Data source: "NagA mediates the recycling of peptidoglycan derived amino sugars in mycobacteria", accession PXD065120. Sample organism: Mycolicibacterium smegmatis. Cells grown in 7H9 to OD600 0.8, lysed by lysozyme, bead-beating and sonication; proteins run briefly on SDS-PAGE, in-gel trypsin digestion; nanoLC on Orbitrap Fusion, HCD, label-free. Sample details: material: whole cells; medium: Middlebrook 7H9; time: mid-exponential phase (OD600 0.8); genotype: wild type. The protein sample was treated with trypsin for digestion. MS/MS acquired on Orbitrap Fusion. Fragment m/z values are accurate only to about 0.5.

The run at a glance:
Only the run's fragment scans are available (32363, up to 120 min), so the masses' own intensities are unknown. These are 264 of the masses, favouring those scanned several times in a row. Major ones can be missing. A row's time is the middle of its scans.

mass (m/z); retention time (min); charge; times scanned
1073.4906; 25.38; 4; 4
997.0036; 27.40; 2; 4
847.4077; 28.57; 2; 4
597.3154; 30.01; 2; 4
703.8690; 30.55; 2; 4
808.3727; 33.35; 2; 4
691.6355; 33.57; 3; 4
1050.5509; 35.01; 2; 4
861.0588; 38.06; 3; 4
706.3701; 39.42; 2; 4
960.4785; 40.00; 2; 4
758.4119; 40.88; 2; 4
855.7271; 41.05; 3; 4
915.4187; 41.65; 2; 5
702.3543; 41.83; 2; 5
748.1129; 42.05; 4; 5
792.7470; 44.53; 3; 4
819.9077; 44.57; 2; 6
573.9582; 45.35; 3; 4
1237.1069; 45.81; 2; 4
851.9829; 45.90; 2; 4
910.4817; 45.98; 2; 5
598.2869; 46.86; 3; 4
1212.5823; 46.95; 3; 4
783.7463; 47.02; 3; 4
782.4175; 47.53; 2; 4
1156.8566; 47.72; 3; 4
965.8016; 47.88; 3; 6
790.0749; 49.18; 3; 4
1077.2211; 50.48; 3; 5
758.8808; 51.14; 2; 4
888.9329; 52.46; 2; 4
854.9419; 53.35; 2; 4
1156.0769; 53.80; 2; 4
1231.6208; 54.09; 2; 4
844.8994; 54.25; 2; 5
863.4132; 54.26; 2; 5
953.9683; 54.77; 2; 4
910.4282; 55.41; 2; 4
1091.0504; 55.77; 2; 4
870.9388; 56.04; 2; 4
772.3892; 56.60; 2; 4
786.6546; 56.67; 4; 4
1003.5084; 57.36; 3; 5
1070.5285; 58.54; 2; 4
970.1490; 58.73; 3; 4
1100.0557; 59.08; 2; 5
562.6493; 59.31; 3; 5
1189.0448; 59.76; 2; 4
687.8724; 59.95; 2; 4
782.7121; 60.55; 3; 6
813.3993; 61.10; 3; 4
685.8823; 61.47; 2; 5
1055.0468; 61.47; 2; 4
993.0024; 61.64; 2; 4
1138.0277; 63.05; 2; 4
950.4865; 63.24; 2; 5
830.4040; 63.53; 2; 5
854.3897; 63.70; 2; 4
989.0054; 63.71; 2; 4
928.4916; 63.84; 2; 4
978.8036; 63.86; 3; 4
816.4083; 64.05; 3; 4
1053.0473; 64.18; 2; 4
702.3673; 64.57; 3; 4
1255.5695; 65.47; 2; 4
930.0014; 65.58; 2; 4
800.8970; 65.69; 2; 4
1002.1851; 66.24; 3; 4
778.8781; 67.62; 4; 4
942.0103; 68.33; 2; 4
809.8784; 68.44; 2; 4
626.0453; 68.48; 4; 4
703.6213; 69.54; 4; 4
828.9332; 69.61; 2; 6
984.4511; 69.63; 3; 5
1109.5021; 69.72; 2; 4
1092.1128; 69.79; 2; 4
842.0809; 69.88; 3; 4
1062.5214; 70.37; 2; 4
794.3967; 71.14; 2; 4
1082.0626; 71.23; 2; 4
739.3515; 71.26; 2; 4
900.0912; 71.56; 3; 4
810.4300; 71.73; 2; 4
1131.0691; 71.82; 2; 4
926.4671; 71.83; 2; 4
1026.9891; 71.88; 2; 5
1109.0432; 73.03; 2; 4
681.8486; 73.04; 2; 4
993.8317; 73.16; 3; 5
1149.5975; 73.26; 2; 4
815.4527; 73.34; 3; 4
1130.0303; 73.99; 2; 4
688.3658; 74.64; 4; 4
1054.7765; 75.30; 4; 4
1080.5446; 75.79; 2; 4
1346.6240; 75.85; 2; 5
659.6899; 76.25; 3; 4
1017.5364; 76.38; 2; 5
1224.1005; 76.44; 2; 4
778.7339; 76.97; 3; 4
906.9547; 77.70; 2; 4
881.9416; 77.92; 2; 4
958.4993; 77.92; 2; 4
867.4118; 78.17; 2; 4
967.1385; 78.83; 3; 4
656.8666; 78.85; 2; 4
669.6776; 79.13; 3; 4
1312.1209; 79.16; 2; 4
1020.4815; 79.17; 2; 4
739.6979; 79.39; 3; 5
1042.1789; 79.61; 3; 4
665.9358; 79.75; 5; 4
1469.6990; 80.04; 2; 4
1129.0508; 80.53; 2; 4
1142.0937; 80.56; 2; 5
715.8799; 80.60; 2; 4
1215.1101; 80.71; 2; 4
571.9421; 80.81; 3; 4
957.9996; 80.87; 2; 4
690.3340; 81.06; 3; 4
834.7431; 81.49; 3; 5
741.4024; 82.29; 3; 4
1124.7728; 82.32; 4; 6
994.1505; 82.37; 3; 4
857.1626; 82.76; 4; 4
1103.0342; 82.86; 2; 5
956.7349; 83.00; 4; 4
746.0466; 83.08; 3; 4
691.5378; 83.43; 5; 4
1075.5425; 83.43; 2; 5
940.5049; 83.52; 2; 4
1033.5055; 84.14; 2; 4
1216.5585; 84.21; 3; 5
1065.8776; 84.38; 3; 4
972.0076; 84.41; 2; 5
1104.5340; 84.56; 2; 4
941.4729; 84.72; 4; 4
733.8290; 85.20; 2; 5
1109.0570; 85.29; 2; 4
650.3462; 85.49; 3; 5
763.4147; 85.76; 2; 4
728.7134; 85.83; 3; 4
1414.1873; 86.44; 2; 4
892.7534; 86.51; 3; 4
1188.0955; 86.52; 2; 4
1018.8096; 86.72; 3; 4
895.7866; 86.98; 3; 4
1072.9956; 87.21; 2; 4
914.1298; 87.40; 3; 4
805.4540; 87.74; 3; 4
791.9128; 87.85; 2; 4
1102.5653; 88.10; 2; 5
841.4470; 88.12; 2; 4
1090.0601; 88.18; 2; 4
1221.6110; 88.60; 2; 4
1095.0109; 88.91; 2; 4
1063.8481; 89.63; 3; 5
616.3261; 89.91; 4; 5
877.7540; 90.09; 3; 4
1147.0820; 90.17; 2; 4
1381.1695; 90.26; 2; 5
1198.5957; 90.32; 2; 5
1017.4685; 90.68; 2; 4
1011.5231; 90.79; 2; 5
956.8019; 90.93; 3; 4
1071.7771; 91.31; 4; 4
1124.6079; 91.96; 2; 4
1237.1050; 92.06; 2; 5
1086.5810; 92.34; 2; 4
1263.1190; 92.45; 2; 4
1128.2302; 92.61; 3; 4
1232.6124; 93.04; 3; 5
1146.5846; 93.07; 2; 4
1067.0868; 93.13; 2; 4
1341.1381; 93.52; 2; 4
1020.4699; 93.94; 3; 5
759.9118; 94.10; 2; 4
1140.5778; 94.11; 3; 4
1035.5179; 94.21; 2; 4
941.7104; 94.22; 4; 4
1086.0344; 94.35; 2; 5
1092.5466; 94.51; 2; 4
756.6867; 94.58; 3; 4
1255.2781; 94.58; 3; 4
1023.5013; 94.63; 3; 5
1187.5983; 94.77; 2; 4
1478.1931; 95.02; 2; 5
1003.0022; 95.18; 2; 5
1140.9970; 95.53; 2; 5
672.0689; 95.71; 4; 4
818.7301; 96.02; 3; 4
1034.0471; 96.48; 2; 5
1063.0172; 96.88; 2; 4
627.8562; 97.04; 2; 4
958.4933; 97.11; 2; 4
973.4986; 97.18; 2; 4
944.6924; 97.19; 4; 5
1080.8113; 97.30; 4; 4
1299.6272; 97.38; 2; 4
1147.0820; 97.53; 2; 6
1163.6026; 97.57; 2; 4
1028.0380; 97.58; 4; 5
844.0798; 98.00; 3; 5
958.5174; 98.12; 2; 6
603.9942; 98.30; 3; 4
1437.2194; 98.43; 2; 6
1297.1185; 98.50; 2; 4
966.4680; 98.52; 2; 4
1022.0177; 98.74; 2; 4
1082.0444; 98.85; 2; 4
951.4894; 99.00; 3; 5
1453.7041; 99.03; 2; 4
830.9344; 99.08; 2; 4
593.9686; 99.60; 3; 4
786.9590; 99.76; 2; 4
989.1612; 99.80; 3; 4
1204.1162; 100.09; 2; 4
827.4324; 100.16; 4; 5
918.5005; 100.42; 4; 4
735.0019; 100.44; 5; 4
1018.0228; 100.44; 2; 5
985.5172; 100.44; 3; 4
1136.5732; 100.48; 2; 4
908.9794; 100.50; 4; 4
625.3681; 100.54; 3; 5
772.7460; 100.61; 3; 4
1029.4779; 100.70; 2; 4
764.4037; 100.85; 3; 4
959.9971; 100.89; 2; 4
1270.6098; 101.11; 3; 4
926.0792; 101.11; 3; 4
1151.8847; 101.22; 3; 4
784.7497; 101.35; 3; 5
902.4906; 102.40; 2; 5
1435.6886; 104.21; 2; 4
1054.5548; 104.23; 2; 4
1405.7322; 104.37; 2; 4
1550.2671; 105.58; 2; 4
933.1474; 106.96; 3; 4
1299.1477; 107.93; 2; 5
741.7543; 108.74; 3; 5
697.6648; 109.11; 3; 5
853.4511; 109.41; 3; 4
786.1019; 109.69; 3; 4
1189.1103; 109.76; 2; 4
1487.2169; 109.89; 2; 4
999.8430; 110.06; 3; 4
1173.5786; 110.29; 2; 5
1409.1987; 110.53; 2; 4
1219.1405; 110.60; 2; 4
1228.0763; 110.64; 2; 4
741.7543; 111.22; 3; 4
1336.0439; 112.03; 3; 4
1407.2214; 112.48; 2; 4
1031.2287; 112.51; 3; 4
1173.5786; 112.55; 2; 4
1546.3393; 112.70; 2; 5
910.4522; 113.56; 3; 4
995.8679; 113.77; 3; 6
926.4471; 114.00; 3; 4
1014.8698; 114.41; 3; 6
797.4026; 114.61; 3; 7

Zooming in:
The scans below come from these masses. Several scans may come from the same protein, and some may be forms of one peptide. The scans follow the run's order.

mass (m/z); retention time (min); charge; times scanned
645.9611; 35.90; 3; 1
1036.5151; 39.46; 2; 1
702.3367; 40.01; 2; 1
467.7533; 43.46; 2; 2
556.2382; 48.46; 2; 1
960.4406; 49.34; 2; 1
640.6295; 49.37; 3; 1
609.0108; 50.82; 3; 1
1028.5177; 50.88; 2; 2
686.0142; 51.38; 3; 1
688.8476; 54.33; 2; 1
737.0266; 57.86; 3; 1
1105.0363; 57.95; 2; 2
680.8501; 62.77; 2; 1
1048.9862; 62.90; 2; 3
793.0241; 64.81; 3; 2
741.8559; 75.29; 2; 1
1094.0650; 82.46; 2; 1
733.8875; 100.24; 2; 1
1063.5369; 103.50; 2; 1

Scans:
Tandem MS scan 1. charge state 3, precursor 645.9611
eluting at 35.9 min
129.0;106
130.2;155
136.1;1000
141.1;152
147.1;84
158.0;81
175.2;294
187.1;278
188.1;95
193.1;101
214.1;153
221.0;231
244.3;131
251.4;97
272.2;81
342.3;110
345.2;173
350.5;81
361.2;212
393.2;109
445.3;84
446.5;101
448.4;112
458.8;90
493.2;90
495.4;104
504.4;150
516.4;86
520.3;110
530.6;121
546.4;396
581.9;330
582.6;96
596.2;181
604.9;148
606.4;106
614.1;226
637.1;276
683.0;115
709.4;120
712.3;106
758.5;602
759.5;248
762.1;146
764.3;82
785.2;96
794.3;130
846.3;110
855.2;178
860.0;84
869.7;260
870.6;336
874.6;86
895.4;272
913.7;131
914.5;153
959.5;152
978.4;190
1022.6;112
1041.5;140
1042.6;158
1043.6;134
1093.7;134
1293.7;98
Peak assignments:
- 175.2: y1 +R
- 345.2: y3 +VA
- 546.4: y5 +NS
- 758.5: y7 +PD
- 1042.6: y9 +M[Oxidation]H
- 614.1: y11^2 +AI
- 794.3: y15^2
- 1041.5: b10
- 785.2: y15-H2O^2
- 136.1: immonium Y
- 759.5: y7 iso1
- 1043.6: y9 iso1
First choice: YGEGTAMAIM[Oxidation]HPDNSVAR
Match probability: 95%
From: PapA3 (papA3, Q2M5K5)

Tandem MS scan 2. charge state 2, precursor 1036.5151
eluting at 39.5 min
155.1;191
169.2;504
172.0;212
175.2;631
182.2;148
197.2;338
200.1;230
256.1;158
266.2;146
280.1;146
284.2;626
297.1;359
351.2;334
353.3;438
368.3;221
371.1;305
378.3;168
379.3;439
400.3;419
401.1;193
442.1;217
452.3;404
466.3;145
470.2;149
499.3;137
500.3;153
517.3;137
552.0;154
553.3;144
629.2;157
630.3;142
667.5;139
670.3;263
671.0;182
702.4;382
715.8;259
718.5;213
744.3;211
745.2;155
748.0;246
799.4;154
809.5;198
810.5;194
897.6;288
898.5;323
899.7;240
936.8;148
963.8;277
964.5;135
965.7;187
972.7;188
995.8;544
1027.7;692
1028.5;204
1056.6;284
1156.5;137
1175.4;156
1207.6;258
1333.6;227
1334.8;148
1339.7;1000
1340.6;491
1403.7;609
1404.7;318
Peak assignments:
- 175.2: y1 +R
- 1207.6: y9
- 1403.7: y11 +PV
- 702.4: y11^2
- 972.7: y17^2
- 200.1: b2 +QA
- 297.1: b3 +P
- 182.2: b2-H2O
- 280.1: b3-NH3
- 378.3: b4-H2O
- 379.3: b4-NH3
- 466.3: b5-NH3
- 172.0: a2
- 368.3: a4
- 553.3: y4 or b6-NH3
- 1027.7: precursor-H2O^2
- 1404.7: y11 iso1
First choice: QAPVSSVPVSYM[Oxidation]QEQHLR
Match probability: 90%
From: PapA3 (papA3, Q2M5K5)

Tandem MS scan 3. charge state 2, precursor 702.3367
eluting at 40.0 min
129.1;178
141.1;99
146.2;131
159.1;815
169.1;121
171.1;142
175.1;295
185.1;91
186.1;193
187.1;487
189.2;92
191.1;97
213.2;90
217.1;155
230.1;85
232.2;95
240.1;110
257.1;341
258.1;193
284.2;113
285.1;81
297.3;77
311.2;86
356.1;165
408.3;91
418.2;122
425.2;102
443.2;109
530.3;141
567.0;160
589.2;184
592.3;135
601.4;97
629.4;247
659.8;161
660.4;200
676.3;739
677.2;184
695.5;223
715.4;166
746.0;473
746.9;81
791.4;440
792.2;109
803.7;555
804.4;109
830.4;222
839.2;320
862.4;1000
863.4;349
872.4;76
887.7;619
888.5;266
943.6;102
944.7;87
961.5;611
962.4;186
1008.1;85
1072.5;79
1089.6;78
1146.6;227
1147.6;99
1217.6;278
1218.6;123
Peak assignments:
- 175.1: y1 +R
- 232.2: y2 +G
- 418.2: y3 +W
- 589.2: y5 +GN
- 676.3: y6 +S
- 791.4: y7 +D
- 862.4: y8 +A
- 961.5: y9 +V
- 1089.6: y10 +Q
- 1146.6: y11 +G
- 1217.6: y12 +A
- 187.1: b2 +SV
- 258.1: b3 +A
- 443.2: b5 +GQ
- 872.4: b10
- 1072.5: y10-NH3
- 169.1: b2-H2O
- 240.1: b3-H2O
- 297.3: b4-H2O
- 425.2: b5-H2O
- 230.1: a3
- 677.2: y6 iso1
- 792.2: y7 iso1
- 863.4: y8 iso1
- 962.4: y9 iso1
- 1147.6: y11 iso1
- 1218.6: y12 iso1
First choice: SVAGQVADSGNWGR
Match probability: 99%
From: PapA3 (papA3, Q2M5K5)

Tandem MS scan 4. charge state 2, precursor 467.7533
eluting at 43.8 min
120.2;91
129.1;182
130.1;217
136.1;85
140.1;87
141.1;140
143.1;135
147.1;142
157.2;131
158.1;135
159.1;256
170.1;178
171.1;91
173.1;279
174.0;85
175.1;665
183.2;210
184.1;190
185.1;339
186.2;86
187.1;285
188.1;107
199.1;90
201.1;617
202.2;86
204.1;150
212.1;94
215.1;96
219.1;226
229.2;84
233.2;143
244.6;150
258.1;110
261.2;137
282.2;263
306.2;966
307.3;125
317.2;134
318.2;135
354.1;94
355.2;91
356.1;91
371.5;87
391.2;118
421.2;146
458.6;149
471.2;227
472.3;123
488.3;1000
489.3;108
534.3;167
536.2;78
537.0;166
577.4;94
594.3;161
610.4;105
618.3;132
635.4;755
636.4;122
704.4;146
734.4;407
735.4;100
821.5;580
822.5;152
Peak assignments:
- 175.1: y1 +R
- 391.2: y3 +SE
- 488.3: y4 +P
- 244.6: y4^2
- 635.4: y5 +F
- 318.2: y5^2
- 734.4: y6 +V
- 821.5: y7 +S
- 201.1: b2 +IS
- 158.1: y1-NH3
- 471.2: y4-NH3
- 618.3: y5-NH3
- 183.2: b2-H2O
- 282.2: b3-H2O
- 173.1: a2
- 120.2: immonium F
- 489.3: y4 iso1
- 636.4: y5 iso1
- 735.4: y6 iso1
- 822.5: y7 iso1
First choice: ISVFPSER
Match probability: 99%
From: Primosomal protein (MSMEI_1644, I7G4K7)

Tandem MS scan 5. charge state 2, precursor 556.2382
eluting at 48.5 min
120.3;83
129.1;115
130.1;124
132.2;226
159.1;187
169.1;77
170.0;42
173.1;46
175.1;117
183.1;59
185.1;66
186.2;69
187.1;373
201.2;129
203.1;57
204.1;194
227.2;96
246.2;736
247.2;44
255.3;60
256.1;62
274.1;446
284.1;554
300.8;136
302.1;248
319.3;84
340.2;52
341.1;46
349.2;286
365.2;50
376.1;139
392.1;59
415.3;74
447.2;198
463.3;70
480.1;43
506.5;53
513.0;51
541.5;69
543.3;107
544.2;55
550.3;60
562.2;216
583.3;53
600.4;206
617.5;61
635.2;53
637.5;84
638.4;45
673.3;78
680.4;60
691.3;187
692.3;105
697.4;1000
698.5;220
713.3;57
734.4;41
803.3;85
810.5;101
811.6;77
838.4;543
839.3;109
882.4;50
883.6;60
Peak assignments:
- 204.1: y2 +GK
- 319.3: y3 +D
- 376.1: y4 +G
- 447.2: y5 +A
- 562.2: y6 +D
- 691.3: y7 +E
- 838.4: y8 +F
- 274.1: b2 +SW
- 550.3: b4 +FE
- 129.1: y1-H2O
- 130.1: y1-NH3
- 186.2: y2-H2O
- 187.1: y2-NH3
- 302.1: y3-NH3
- 673.3: y7-H2O
- 256.1: b2-H2O
- 246.2: a2
- 159.1: immonium W
- 692.3: y7 iso1
- 839.3: y8 iso1
First choice: SWFEDAGDGK
Match probability: 99%
From: PapA3 (papA3, Q2M5K5)

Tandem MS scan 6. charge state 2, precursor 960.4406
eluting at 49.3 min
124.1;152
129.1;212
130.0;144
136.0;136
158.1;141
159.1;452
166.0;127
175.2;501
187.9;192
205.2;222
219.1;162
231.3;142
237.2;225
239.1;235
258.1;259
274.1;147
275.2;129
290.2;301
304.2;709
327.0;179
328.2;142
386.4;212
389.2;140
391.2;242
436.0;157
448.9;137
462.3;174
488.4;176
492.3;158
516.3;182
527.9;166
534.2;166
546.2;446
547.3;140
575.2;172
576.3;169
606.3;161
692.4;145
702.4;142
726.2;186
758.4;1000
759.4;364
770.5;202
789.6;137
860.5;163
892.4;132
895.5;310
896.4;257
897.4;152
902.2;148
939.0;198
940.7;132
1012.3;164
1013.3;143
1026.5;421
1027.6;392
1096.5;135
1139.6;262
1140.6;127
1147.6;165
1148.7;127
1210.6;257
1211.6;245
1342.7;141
Compared with scan 1, this peptide measures about 15.99 Da lighter. Shared peaks include that scan's y1, y5 and y7. Moved by the same mass: scan 1's y9 to 1026.5.
Peak assignments:
- 175.2: y1 +R
- 546.2: y5
- 758.4: y7 +PD
- 895.5: y8 +H
- 1026.5: y9 +M
- 1139.6: y10 +I
- 1210.6: y11 +A
- 389.2: b4-H2O
- 692.4: b7-H2O
- 547.3: y5 iso1
- 759.4: y7 iso1
- 1140.6: y10 iso1
- 1211.6: y11 iso1
First choice: YGEGTAMAIMHPDNSVAR
Match probability: 90%
From: PapA3 (papA3, Q2M5K5)

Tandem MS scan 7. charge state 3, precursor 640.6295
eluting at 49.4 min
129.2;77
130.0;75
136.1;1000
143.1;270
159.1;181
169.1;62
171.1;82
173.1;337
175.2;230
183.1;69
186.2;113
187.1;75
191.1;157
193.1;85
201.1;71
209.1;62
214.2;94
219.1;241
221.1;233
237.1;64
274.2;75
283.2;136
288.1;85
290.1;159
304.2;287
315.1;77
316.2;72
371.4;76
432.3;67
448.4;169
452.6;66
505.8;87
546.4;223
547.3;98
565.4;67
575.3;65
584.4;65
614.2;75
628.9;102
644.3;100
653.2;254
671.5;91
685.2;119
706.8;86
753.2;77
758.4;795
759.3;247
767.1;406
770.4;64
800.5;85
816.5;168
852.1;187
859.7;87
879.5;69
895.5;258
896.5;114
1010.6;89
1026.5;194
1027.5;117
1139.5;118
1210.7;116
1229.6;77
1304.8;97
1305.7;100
Same neutral mass as scan 6, at another charge and at about the same time. The peaks in common include that scan's y1, y5, y7, y8, y9, y10 and y11.
Peak assignments:
- 175.2: y1 +R
- 173.1: y3^2 +VA
- 432.3: y4 +S
- 546.4: y5 +N
- 758.4: y7 +PD
- 895.5: y8 +H
- 1026.5: y9 +M
- 1139.5: y10 +I
- 1210.7: y11 +A
- 671.5: y12^2 +M
- 706.8: y13^2 +A
- 221.1: b2 +YG
- 644.3: y6-NH3
- 193.1: a2
- 136.1: immonium Y
- 547.3: y5 iso1
- 759.3: y7 iso1
- 896.5: y8 iso1
- 1027.5: y9 iso1
First choice: YGEGTAMAIMHPDNSVAR
Match probability: 99%
From: PapA3 (papA3, Q2M5K5)

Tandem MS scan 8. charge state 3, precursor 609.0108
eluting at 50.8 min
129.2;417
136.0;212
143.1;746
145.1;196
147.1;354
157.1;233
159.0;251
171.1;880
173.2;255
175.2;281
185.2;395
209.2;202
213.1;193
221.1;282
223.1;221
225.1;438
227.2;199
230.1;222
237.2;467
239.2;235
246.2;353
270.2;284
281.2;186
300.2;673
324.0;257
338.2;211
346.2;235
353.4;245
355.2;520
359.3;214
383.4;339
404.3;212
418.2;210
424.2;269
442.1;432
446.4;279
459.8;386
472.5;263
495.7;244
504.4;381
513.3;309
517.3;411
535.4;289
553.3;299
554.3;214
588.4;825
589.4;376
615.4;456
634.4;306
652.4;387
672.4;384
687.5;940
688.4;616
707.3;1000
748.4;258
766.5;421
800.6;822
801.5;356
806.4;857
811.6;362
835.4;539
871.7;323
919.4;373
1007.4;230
Peak assignments:
- 147.1: y1 +K
- 246.2: y2 +V
- 359.3: y3 +L
- 446.4: y4 +S
- 517.3: y5 +A
- 588.4: y6 +A
- 687.5: y7 +V
- 800.6: y8 +I
- 871.7: y9 +A
- 237.2: b2 +VH
- 338.2: b3 +T
- 553.3: b6 +AGS
- 652.4: b7 +V
- 355.2: b8^2 +G
- 766.5: b9 +G
- 513.3: b12^2 +STA
- 129.2: y1-H2O
- 535.4: b6-H2O
- 634.4: b7-H2O
- 748.4: b9-H2O
- 209.2: a2
- 589.4: y6 iso1
- 801.5: y8 iso1
First choice: VHTAGSVGGSTAIVAASLVK
Match probability: 99%
From: Acetyl-CoA acetyltransferase (MSMEG_5923, A0R4R1)

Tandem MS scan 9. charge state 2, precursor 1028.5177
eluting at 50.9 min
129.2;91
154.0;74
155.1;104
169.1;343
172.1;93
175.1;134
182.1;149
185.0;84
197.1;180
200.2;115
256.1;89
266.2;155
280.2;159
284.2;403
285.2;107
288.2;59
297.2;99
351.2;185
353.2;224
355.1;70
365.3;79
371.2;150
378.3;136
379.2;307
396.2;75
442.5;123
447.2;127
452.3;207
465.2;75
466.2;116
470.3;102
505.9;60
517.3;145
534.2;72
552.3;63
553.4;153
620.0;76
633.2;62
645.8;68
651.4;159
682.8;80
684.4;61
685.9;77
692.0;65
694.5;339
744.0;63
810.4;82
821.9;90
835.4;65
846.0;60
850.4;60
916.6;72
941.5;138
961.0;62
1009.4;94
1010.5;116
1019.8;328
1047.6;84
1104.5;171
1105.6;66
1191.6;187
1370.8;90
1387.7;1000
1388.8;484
Compared with scan 2, the neutral mass is about 15.99 Da lighter. Shared peaks include scan 2's b2, b3 and y1. Shifted by that mass, divided by the ion's charge: that scan's y9 to 1191.6, y11 to 1387.7, y11^2 to 694.5.
Peak assignments:
- 175.1: y1 +R
- 288.2: y2 +L
- 553.4: y4 +QH
- 810.4: y6 +QE
- 941.5: y7 +M
- 1104.5: y8 +Y
- 1191.6: y9 +S
- 645.8: y10^2 +V
- 1387.7: y11 +P
- 694.5: y11^2
- 744.0: y12^2 +V
- 200.2: b2 +QA
- 297.2: b3 +P
- 396.2: b4 +V
- 821.9: y14-H2O^2
- 182.1: b2-H2O
- 280.2: b3-NH3
- 378.3: b4-H2O
- 379.2: b4-NH3
- 465.2: b5-H2O
- 466.2: b5-NH3
- 552.3: b6-H2O
- 651.4: b7-H2O
- 172.1: a2
- 1019.8: precursor-H2O^2
- 1105.6: y8 iso1
- 1388.8: y11 iso1
First choice: QAPVSSVPVSYMQEQHLR
Match probability: 99%
From: PapA3 (papA3, Q2M5K5)

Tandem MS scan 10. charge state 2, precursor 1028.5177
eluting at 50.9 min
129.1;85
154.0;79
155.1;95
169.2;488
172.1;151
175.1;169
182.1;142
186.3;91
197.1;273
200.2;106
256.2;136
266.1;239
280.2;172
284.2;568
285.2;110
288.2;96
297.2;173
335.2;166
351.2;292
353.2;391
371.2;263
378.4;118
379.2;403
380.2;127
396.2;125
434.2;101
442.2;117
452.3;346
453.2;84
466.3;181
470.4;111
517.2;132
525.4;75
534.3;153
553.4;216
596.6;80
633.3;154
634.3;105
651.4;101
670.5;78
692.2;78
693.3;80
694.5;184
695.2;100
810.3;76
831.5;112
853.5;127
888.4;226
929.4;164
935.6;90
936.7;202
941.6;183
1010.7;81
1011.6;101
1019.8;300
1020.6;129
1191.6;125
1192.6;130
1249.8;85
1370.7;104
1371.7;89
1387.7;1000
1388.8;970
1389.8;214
The same precursor as scan 9 and at about the same time. The peaks in common include scan 9's y1, y2, y4, y6, y7, y9, y11 and y11^2.
Peak assignments:
- 175.1: y1 +R
- 288.2: y2 +L
- 553.4: y4 +QH
- 810.3: y6 +QE
- 941.6: y7 +M
- 1191.6: y9 +SY
- 596.6: y9^2
- 1387.7: y11 +PV
- 694.5: y11^2
- 200.2: b2 +QA
- 297.2: b3 +P
- 396.2: b4 +V
- 1370.7: y11-NH3
- 182.1: b2-H2O
- 280.2: b3-NH3
- 379.2: b4-NH3
- 466.3: b5-NH3
- 651.4: b7-H2O
- 935.6: b10-NH3
- 172.1: a2
- 1019.8: precursor-H2O^2
- 380.2: b4-NH3 iso1
- 1371.7: y11-NH3 iso1
- 1388.8: y11 iso1
First choice: QAPVSSVPVSYMQEQHLR
Match probability: 99%
From: PapA3 (papA3, Q2M5K5)

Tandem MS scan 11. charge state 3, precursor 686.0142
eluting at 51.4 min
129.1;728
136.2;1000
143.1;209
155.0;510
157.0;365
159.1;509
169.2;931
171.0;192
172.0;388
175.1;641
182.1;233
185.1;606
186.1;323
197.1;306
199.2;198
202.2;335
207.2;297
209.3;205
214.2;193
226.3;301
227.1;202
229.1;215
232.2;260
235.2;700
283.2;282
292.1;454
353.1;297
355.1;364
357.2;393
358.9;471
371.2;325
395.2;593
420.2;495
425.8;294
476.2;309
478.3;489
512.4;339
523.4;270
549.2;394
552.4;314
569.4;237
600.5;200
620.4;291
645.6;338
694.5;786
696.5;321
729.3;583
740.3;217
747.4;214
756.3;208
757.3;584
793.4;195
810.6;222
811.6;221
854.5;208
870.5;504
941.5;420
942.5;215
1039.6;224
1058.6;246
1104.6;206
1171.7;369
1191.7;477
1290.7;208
Same neutral mass as scan 9, at another charge. Shared peaks include scan 9's y1, y6, y7, y8, y9, y10^2 and y11^2.
Peak assignments:
- 175.1: y1 +R
- 810.6: y6
- 941.5: y7 +M
- 1104.6: y8 +Y
- 1191.7: y9 +S
- 1290.7: y10 +V
- 645.6: y10^2
- 694.5: y11^2 +P
- 157.0: y1-H2O
- 793.4: y6-NH3
- 182.1: b2-H2O
- 549.2: b11-H2O^2
- 172.0: a2
- 136.2: immonium Y
- 942.5: y7 iso1
First choice: QAPVSSVPVSYMQEQHLR
Match probability: 90%
From: PapA3 (papA3, Q2M5K5)

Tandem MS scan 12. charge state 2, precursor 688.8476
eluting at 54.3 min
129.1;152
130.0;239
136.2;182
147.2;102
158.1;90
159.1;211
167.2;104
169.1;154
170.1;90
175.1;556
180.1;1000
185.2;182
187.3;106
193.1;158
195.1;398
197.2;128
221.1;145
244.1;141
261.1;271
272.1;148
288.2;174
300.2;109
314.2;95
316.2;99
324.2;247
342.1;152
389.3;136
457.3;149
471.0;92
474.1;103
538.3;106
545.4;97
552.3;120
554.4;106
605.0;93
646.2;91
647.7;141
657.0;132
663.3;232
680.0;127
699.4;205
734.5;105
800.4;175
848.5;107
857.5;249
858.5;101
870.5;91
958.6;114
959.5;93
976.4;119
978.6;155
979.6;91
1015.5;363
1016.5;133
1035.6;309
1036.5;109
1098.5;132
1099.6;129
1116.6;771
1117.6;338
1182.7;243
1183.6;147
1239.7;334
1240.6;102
Peak assignments:
- 175.1: y1 +R
- 288.2: y2 +L
- 389.3: y3 +T
- 552.3: y4 +Y
- 699.4: y5 +F
- 800.4: y6 +T
- 857.5: y7 +G
- 958.6: y8 +T
- 1015.5: y9 +G
- 1116.6: y10 +T
- 261.1: b2 +IM[Oxidation]
- 158.1: y1-NH3
- 680.0: precursor-H2O^2
- 136.2: immonium Y
- 858.5: y7 iso1
- 1016.5: y9 iso1
- 1117.6: y10 iso1
First choice: IM[Oxidation]TGTGTFYTLR
Match probability: 99%
From: Primosomal protein (MSMEI_1644, I7G4K7)

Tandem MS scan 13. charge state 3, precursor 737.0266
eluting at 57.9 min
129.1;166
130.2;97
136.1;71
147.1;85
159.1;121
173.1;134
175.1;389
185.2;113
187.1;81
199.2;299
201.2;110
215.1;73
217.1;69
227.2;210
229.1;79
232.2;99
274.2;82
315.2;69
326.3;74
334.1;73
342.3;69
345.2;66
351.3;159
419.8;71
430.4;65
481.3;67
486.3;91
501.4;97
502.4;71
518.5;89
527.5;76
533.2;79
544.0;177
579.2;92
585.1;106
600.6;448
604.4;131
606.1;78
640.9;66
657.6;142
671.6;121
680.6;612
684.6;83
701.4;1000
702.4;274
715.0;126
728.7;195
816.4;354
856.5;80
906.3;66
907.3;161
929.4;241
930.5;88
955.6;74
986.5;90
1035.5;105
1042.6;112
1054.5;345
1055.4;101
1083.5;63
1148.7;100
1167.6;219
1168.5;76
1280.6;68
Peak assignments:
- 175.1: y1 +R
- 533.2: y4 +QTE
- 604.4: y5 +A
- 701.4: y6 +P
- 351.3: y6^2
- 816.4: y7 +D
- 929.4: y8 +L
- 1042.6: y9 +L
- 159.1: b3^2 +KST
- 419.8: b8^2
- 1054.5: b10 +SE
- 1167.6: b11 +I
- 1280.6: b12 +L
- 640.9: b12^2
- 199.2: b2-NH3
- 702.4: y6 iso1
- 930.5: y8 iso1
- 1055.4: b10 iso1
- 1168.5: b11 iso1
First choice: KSTSSDMTSEILLDPAQTER
Match probability: 99%
From: PapA3 (papA3, Q2M5K5)

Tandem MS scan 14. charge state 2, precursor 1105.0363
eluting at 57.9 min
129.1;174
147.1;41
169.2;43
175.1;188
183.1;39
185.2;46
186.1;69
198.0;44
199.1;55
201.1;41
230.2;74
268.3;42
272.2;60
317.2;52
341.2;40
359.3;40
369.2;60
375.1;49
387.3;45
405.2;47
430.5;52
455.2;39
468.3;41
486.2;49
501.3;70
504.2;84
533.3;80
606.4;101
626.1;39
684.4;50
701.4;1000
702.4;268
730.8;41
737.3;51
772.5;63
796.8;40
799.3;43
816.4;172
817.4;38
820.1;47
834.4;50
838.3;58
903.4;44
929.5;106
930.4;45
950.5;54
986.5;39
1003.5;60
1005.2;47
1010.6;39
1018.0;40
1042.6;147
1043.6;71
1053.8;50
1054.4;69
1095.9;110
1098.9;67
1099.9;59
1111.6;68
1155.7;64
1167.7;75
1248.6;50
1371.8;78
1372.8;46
The same neutral mass as scan 13, in a different charge state and at about the same time. Shared peaks include scan 13's b10, b11, y1, y4, y6, y7, y8 and y9.
Peak assignments:
- 175.1: y1 +R
- 405.2: y3 +TE
- 533.3: y4 +Q
- 701.4: y6 +PA
- 816.4: y7 +D
- 929.5: y8 +L
- 1042.6: y9 +L
- 1155.7: y10 +I
- 1371.8: y12 +SE
- 317.2: b3 +KST
- 606.4: b6 +SSD
- 737.3: b7 +M
- 838.3: b8 +T
- 1054.4: b10 +SE
- 1167.7: b11 +I
- 684.4: y6-NH3
- 799.3: y7-NH3
- 199.1: b2-NH3
- 1095.9: precursor-H2O^2
- 702.4: y6 iso1
- 817.4: y7 iso1
- 930.4: y8 iso1
- 1043.6: y9 iso1
- 1372.8: y12 iso1
First choice: KSTSSDMTSEILLDPAQTER
Match probability: 99%
From: PapA3 (papA3, Q2M5K5)

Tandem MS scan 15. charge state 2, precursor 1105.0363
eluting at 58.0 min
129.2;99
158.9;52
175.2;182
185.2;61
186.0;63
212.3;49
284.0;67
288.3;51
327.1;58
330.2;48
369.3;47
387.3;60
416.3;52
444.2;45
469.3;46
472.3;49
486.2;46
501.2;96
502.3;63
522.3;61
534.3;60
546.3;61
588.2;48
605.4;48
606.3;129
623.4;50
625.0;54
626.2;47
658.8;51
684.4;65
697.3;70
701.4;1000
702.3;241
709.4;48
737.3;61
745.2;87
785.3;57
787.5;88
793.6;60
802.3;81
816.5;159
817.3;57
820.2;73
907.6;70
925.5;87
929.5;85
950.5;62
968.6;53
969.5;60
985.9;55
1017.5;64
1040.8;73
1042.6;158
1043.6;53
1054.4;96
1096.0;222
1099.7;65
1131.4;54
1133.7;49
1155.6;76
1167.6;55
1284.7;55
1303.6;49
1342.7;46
Same precursor as scan 14 and at about the same time. Shared peaks include scan 14's b10, b11, y1, y6, y7, y8, y9 and y10.
Peak assignments:
- 175.2: y1 +R
- 701.4: y6
- 816.5: y7 +D
- 929.5: y8 +L
- 1042.6: y9 +L
- 1155.6: y10 +I
- 1284.7: y11 +E
- 802.3: y14^2 +MTS
- 606.3: b6
- 737.3: b7 +M
- 925.5: b9 +TS
- 1054.4: b10 +E
- 1167.6: b11 +I
- 684.4: y6-NH3
- 588.2: b6-H2O
- 709.4: a7
- 1096.0: precursor-H2O^2
- 702.3: y6 iso1
- 1043.6: y9 iso1
First choice: KSTSSDMTSEILLDPAQTER
Match probability: 99%
From: PapA3 (papA3, Q2M5K5)

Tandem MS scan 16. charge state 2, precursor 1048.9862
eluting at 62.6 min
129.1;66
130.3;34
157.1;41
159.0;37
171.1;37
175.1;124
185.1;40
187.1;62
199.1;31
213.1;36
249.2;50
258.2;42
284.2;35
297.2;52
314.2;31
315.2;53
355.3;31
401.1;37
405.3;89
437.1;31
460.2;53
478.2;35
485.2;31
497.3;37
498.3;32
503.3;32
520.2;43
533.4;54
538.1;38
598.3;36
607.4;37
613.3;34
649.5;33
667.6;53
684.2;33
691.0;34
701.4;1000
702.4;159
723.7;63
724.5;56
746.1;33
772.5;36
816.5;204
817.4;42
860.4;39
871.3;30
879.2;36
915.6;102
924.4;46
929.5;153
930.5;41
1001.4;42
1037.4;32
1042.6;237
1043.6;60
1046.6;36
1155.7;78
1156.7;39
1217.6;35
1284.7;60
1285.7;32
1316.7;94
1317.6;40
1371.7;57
Relative to scan 13, this peptide measures about 112.10 Da lighter. The peaks in common include that scan's y1, y4, y6, y7, y8 and y9.
Peak assignments:
- 175.1: y1 +R
- 405.3: y3 +TE
- 533.4: y4 +Q
- 701.4: y6 +PA
- 816.5: y7 +D
- 929.5: y8 +L
- 1042.6: y9 +L
- 1155.7: y10 +I
- 1284.7: y11 +E
- 1371.7: y12 +S
- 478.2: b5
- 157.1: y1-H2O
- 171.1: b2-H2O
- 258.2: b3-H2O
- 460.2: b5-H2O
- 607.4: b6-H2O
- 924.4: b9-H2O
- 1037.4: b10-H2O
- 702.4: y6 iso1
- 817.4: y7 iso1
- 930.5: y8 iso1
- 1043.6: y9 iso1
- 1156.7: y10 iso1
- 1285.7: y11 iso1
First choice: STSSDM[Oxidation]TSEILLDPAQTER
Match probability: 99%
From: PapA3 (papA3, Q2M5K5)

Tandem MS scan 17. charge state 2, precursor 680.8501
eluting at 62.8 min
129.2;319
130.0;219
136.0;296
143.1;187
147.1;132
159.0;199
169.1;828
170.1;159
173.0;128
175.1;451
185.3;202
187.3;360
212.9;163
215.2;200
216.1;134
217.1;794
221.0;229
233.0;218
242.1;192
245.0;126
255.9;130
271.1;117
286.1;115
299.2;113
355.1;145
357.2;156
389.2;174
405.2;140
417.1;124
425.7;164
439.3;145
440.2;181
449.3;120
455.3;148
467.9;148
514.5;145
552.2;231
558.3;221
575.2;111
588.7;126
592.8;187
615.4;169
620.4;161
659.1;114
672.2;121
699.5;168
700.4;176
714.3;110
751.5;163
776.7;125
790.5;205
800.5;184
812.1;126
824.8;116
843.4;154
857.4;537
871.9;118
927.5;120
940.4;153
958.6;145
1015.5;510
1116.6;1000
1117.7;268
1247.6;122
Compared with scan 12, this peptide measures about 16.00 Da lighter. Recurring here: that scan's y3, y4, y5, y6, y7, y8, y9 and y10. Shifted by that mass: scan 12's b2 to 245.0.
Peak assignments:
- 175.1: y1 +R
- 389.2: y3 +TL
- 552.2: y4 +Y
- 699.5: y5 +F
- 800.5: y6 +T
- 857.4: y7 +G
- 958.6: y8 +T
- 1015.5: y9 +G
- 1116.6: y10 +T
- 1247.6: y11 +M
- 245.0: b2 +IM
- 271.1: y2-NH3
- 940.4: y8-H2O
- 217.1: a2
- 136.0: immonium Y
- 1117.7: y10 iso1
First choice: IMTGTGTFYTLR
Match probability: 99%
From: Primosomal protein (MSMEI_1644, I7G4K7)

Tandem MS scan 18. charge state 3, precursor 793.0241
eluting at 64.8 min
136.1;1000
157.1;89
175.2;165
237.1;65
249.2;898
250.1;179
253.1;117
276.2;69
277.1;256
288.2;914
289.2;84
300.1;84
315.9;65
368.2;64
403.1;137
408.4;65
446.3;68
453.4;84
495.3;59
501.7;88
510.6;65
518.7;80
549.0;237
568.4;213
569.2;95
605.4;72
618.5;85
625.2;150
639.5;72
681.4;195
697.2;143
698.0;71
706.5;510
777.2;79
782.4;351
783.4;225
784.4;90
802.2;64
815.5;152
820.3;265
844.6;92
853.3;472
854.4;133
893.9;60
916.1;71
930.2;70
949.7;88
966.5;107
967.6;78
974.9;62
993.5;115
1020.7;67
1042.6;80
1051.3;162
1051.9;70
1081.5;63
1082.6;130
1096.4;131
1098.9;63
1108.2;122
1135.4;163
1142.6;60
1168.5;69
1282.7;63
Peak assignments:
- 175.2: y1 +R
- 288.2: y2 +I
- 403.1: y3 +D
- 681.4: y5 +YD
- 782.4: y6 +T
- 853.3: y7 +A
- 966.5: y8 +L
- 1081.5: y9 +D
- 1168.5: y10 +S
- 1051.3: y18^2
- 277.1: b2 +YL
- 1096.4: b9
- 549.0: b9^2
- 605.4: b10^2 +L
- 706.5: b12^2 +SD
- 157.1: y1-H2O
- 249.2: a2
- 697.2: b12-H2O^2 or b18^3
- 136.1: immonium Y
- 783.4: y6 iso1
- 854.4: y7 iso1
- 967.6: y8 iso1
First choice: YLADEHDHDLSDLATYDDIR
Match probability: 99%
From: Primosomal protein (MSMEI_1644, I7G4K7)

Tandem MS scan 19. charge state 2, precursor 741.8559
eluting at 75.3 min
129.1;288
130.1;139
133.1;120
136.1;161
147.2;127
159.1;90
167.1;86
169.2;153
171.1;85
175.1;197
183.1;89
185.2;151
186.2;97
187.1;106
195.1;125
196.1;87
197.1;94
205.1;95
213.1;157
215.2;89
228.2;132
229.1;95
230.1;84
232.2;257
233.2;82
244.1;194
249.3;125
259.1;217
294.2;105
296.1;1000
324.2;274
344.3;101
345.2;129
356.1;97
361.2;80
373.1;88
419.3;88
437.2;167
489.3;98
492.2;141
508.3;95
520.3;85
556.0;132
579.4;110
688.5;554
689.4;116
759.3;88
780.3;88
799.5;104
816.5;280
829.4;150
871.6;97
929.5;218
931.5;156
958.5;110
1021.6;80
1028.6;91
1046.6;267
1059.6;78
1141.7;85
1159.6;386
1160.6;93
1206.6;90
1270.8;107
Peak assignments:
- 175.1: y1 +R
- 232.2: y2 +G
- 345.2: y3 +L
- 492.2: y4 +F
- 688.5: y6 +PV
- 816.5: y7 +Q
- 931.5: y8 +D
- 1046.6: y9 +D
- 1159.6: y10 +L
- 324.2: b2 +C[Carbamidomethyl]Y
- 437.2: b3 +L
- 215.2: y2-NH3
- 799.5: y7-NH3
- 133.1: a1
- 296.1: a2
- 136.1: immonium Y
- 689.4: y6 iso1
- 1160.6: y10 iso1
First choice: C[Carbamidomethyl]YLDDQPVFLGR
Match probability: 99%
From: Primosomal protein (MSMEI_1644, I7G4K7)

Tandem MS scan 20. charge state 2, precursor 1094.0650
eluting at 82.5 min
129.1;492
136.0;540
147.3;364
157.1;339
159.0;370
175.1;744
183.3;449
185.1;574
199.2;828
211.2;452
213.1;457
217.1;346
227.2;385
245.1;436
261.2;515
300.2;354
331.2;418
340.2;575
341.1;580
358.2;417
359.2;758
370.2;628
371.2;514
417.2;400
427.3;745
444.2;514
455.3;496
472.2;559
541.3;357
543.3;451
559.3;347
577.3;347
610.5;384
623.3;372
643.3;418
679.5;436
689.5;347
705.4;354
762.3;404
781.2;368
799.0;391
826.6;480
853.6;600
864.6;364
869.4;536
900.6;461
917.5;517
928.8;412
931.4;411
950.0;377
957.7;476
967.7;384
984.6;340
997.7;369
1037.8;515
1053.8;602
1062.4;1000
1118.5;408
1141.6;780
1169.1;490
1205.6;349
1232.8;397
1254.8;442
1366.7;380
Peak assignments:
- 175.1: y1 +R
- 917.5: y9
- 1118.5: y11 +SN
- 1205.6: y12 +S
- 1037.8: y21^2
- 211.2: b2 +IP
- 358.2: b3 +F
- 472.2: b4 +N
- 869.4: b9
- 157.1: y1-H2O
- 417.2: y3-H2O
- 340.2: b3-H2O
First choice: IPFNPSGGVLSSNPIGASGM[Oxidation]IR
Match probability: 90%
From: Acetyl-CoA acetyltransferase (MSMEG_5923, A0R4R1)

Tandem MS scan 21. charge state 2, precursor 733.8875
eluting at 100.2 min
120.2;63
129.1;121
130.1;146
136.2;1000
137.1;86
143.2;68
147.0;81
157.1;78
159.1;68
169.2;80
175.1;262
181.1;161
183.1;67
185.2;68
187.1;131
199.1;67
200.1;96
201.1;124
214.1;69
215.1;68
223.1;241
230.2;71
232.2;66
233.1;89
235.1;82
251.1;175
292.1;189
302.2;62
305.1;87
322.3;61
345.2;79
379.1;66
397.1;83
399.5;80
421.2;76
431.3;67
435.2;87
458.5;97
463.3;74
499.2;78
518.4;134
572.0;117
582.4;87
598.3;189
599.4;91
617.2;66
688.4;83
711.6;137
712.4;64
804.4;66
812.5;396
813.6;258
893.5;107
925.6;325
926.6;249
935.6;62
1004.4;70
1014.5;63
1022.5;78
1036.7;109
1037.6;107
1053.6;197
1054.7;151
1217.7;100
Peak assignments:
- 175.1: y1 +R
- 322.3: y2 +F
- 435.2: y3 +I
- 598.3: y4 +Y
- 711.6: y5 +I
- 812.5: y6 +T
- 925.6: y7 +L
- 463.3: y7^2
- 1053.6: y8 +Q
- 251.1: b2 +YS
- 157.1: y1-H2O
- 305.1: y2-NH3
- 1036.7: y8-NH3
- 518.4: y8-H2O^2
- 233.1: b2-H2O
- 397.1: b3-NH3
- 1014.5: b8-H2O
- 223.1: a2
- 120.2: immonium F
- 599.4: y4 iso1
- 813.6: y6 iso1
- 1054.7: y8 iso1
First choice: YSYQLTIYIFR
Match probability: 99%
From: PapA3 (papA3, Q2M5K5)

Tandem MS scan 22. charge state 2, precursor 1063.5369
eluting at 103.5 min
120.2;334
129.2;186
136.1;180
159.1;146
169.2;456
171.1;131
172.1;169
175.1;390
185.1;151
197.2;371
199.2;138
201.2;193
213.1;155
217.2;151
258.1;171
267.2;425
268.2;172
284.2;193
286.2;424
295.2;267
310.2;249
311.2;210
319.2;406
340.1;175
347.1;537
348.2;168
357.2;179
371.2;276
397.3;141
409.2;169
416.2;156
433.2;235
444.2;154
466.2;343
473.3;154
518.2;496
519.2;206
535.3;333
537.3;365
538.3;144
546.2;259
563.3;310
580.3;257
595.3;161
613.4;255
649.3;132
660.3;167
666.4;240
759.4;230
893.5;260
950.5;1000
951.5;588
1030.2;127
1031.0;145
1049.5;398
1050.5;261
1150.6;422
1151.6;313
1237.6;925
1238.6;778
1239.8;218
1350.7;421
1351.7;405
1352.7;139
Peak assignments:
- 175.1: y1 +R
- 319.2: y3 +SG
- 537.3: y5 +AF
- 666.4: y6 +E
- 893.5: y9 +GGI
- 950.5: y10 +G
- 1049.5: y11 +V
- 1150.6: y12 +T
- 1237.6: y13 +S
- 1350.7: y14 +L
- 295.2: b2 +FF
- 409.2: b3 +N
- 580.3: b5 +GN
- 563.3: b5-NH3
- 660.3: b6-NH3
- 759.4: b7-NH3
- 267.2: a2
- 466.2: y4 or b4
- 649.3: a6 or y6-NH3
- 538.3: y5 iso1
- 951.5: y10 iso1
- 1050.5: y11 iso1
- 1151.6: y12 iso1
- 1238.6: y13 iso1
- 1351.7: y14 iso1
First choice: FFNGNPVLSTVGGGIEAFSGR
Match probability: 99%
From: Primosomal protein (MSMEI_1644, I7G4K7)

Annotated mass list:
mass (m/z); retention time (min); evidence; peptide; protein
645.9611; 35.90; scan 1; YGEGTAMAIM[Oxidation]HPDNSVAR; papA3
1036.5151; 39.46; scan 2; QAPVSSVPVSYM[Oxidation]QEQHLR; papA3
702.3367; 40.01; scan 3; SVAGQVADSGNWGR; papA3
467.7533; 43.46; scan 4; ISVFPSER; Primosomal protein (I7G4K7)
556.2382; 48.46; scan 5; SWFEDAGDGK; papA3
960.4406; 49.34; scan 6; YGEGTAMAIMHPDNSVAR; papA3
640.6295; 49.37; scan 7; YGEGTAMAIMHPDNSVAR; papA3
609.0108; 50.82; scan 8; VHTAGSVGGSTAIVAASLVK; Acetyl-CoA acetyltransferase (A0R4R1)
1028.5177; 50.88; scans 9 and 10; QAPVSSVPVSYMQEQHLR; papA3
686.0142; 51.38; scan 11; QAPVSSVPVSYMQEQHLR; papA3
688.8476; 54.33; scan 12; IM[Oxidation]TGTGTFYTLR; Primosomal protein (I7G4K7)
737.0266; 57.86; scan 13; KSTSSDMTSEILLDPAQTER; papA3
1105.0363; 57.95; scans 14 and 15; KSTSSDMTSEILLDPAQTER; papA3
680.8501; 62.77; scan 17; IMTGTGTFYTLR; Primosomal protein (I7G4K7)
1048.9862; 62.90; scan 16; STSSDM[Oxidation]TSEILLDPAQTER; papA3
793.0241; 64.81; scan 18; YLADEHDHDLSDLATYDDIR; Primosomal protein (I7G4K7)
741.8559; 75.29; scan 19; C[Carbamidomethyl]YLDDQPVFLGR; Primosomal protein (I7G4K7)
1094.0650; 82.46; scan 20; IPFNPSGGVLSSNPIGASGM[Oxidation]IR; Acetyl-CoA acetyltransferase (A0R4R1)
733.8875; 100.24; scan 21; YSYQLTIYIFR; papA3
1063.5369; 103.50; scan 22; FFNGNPVLSTVGGGIEAFSGR; Primosomal protein (I7G4K7)

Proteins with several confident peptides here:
- Scans 1, 2, 3, 5, 6, 7, 9, 10, 11, 13, 14, 15, 16 and 21: 7 peptides of PapA3 (papA3, Q2M5K5). These scans cover residues 100-117, 164-173, 319-338, 482-510 and 522-535 of its 537 residues.
- Scans 4, 12, 17, 18, 19 and 22: 5 peptides of Primosomal protein (MSMEI_1644, I7G4K7). These scans cover residues 131-151, 264-287, 291-298 and 303-322 of its 431 residues.
- Scans 8 and 20: 2 peptides of Acetyl-CoA acetyltransferase (MSMEG_5923, A0R4R1). These scans cover residues 82-101 and 322-343 of its 392 residues.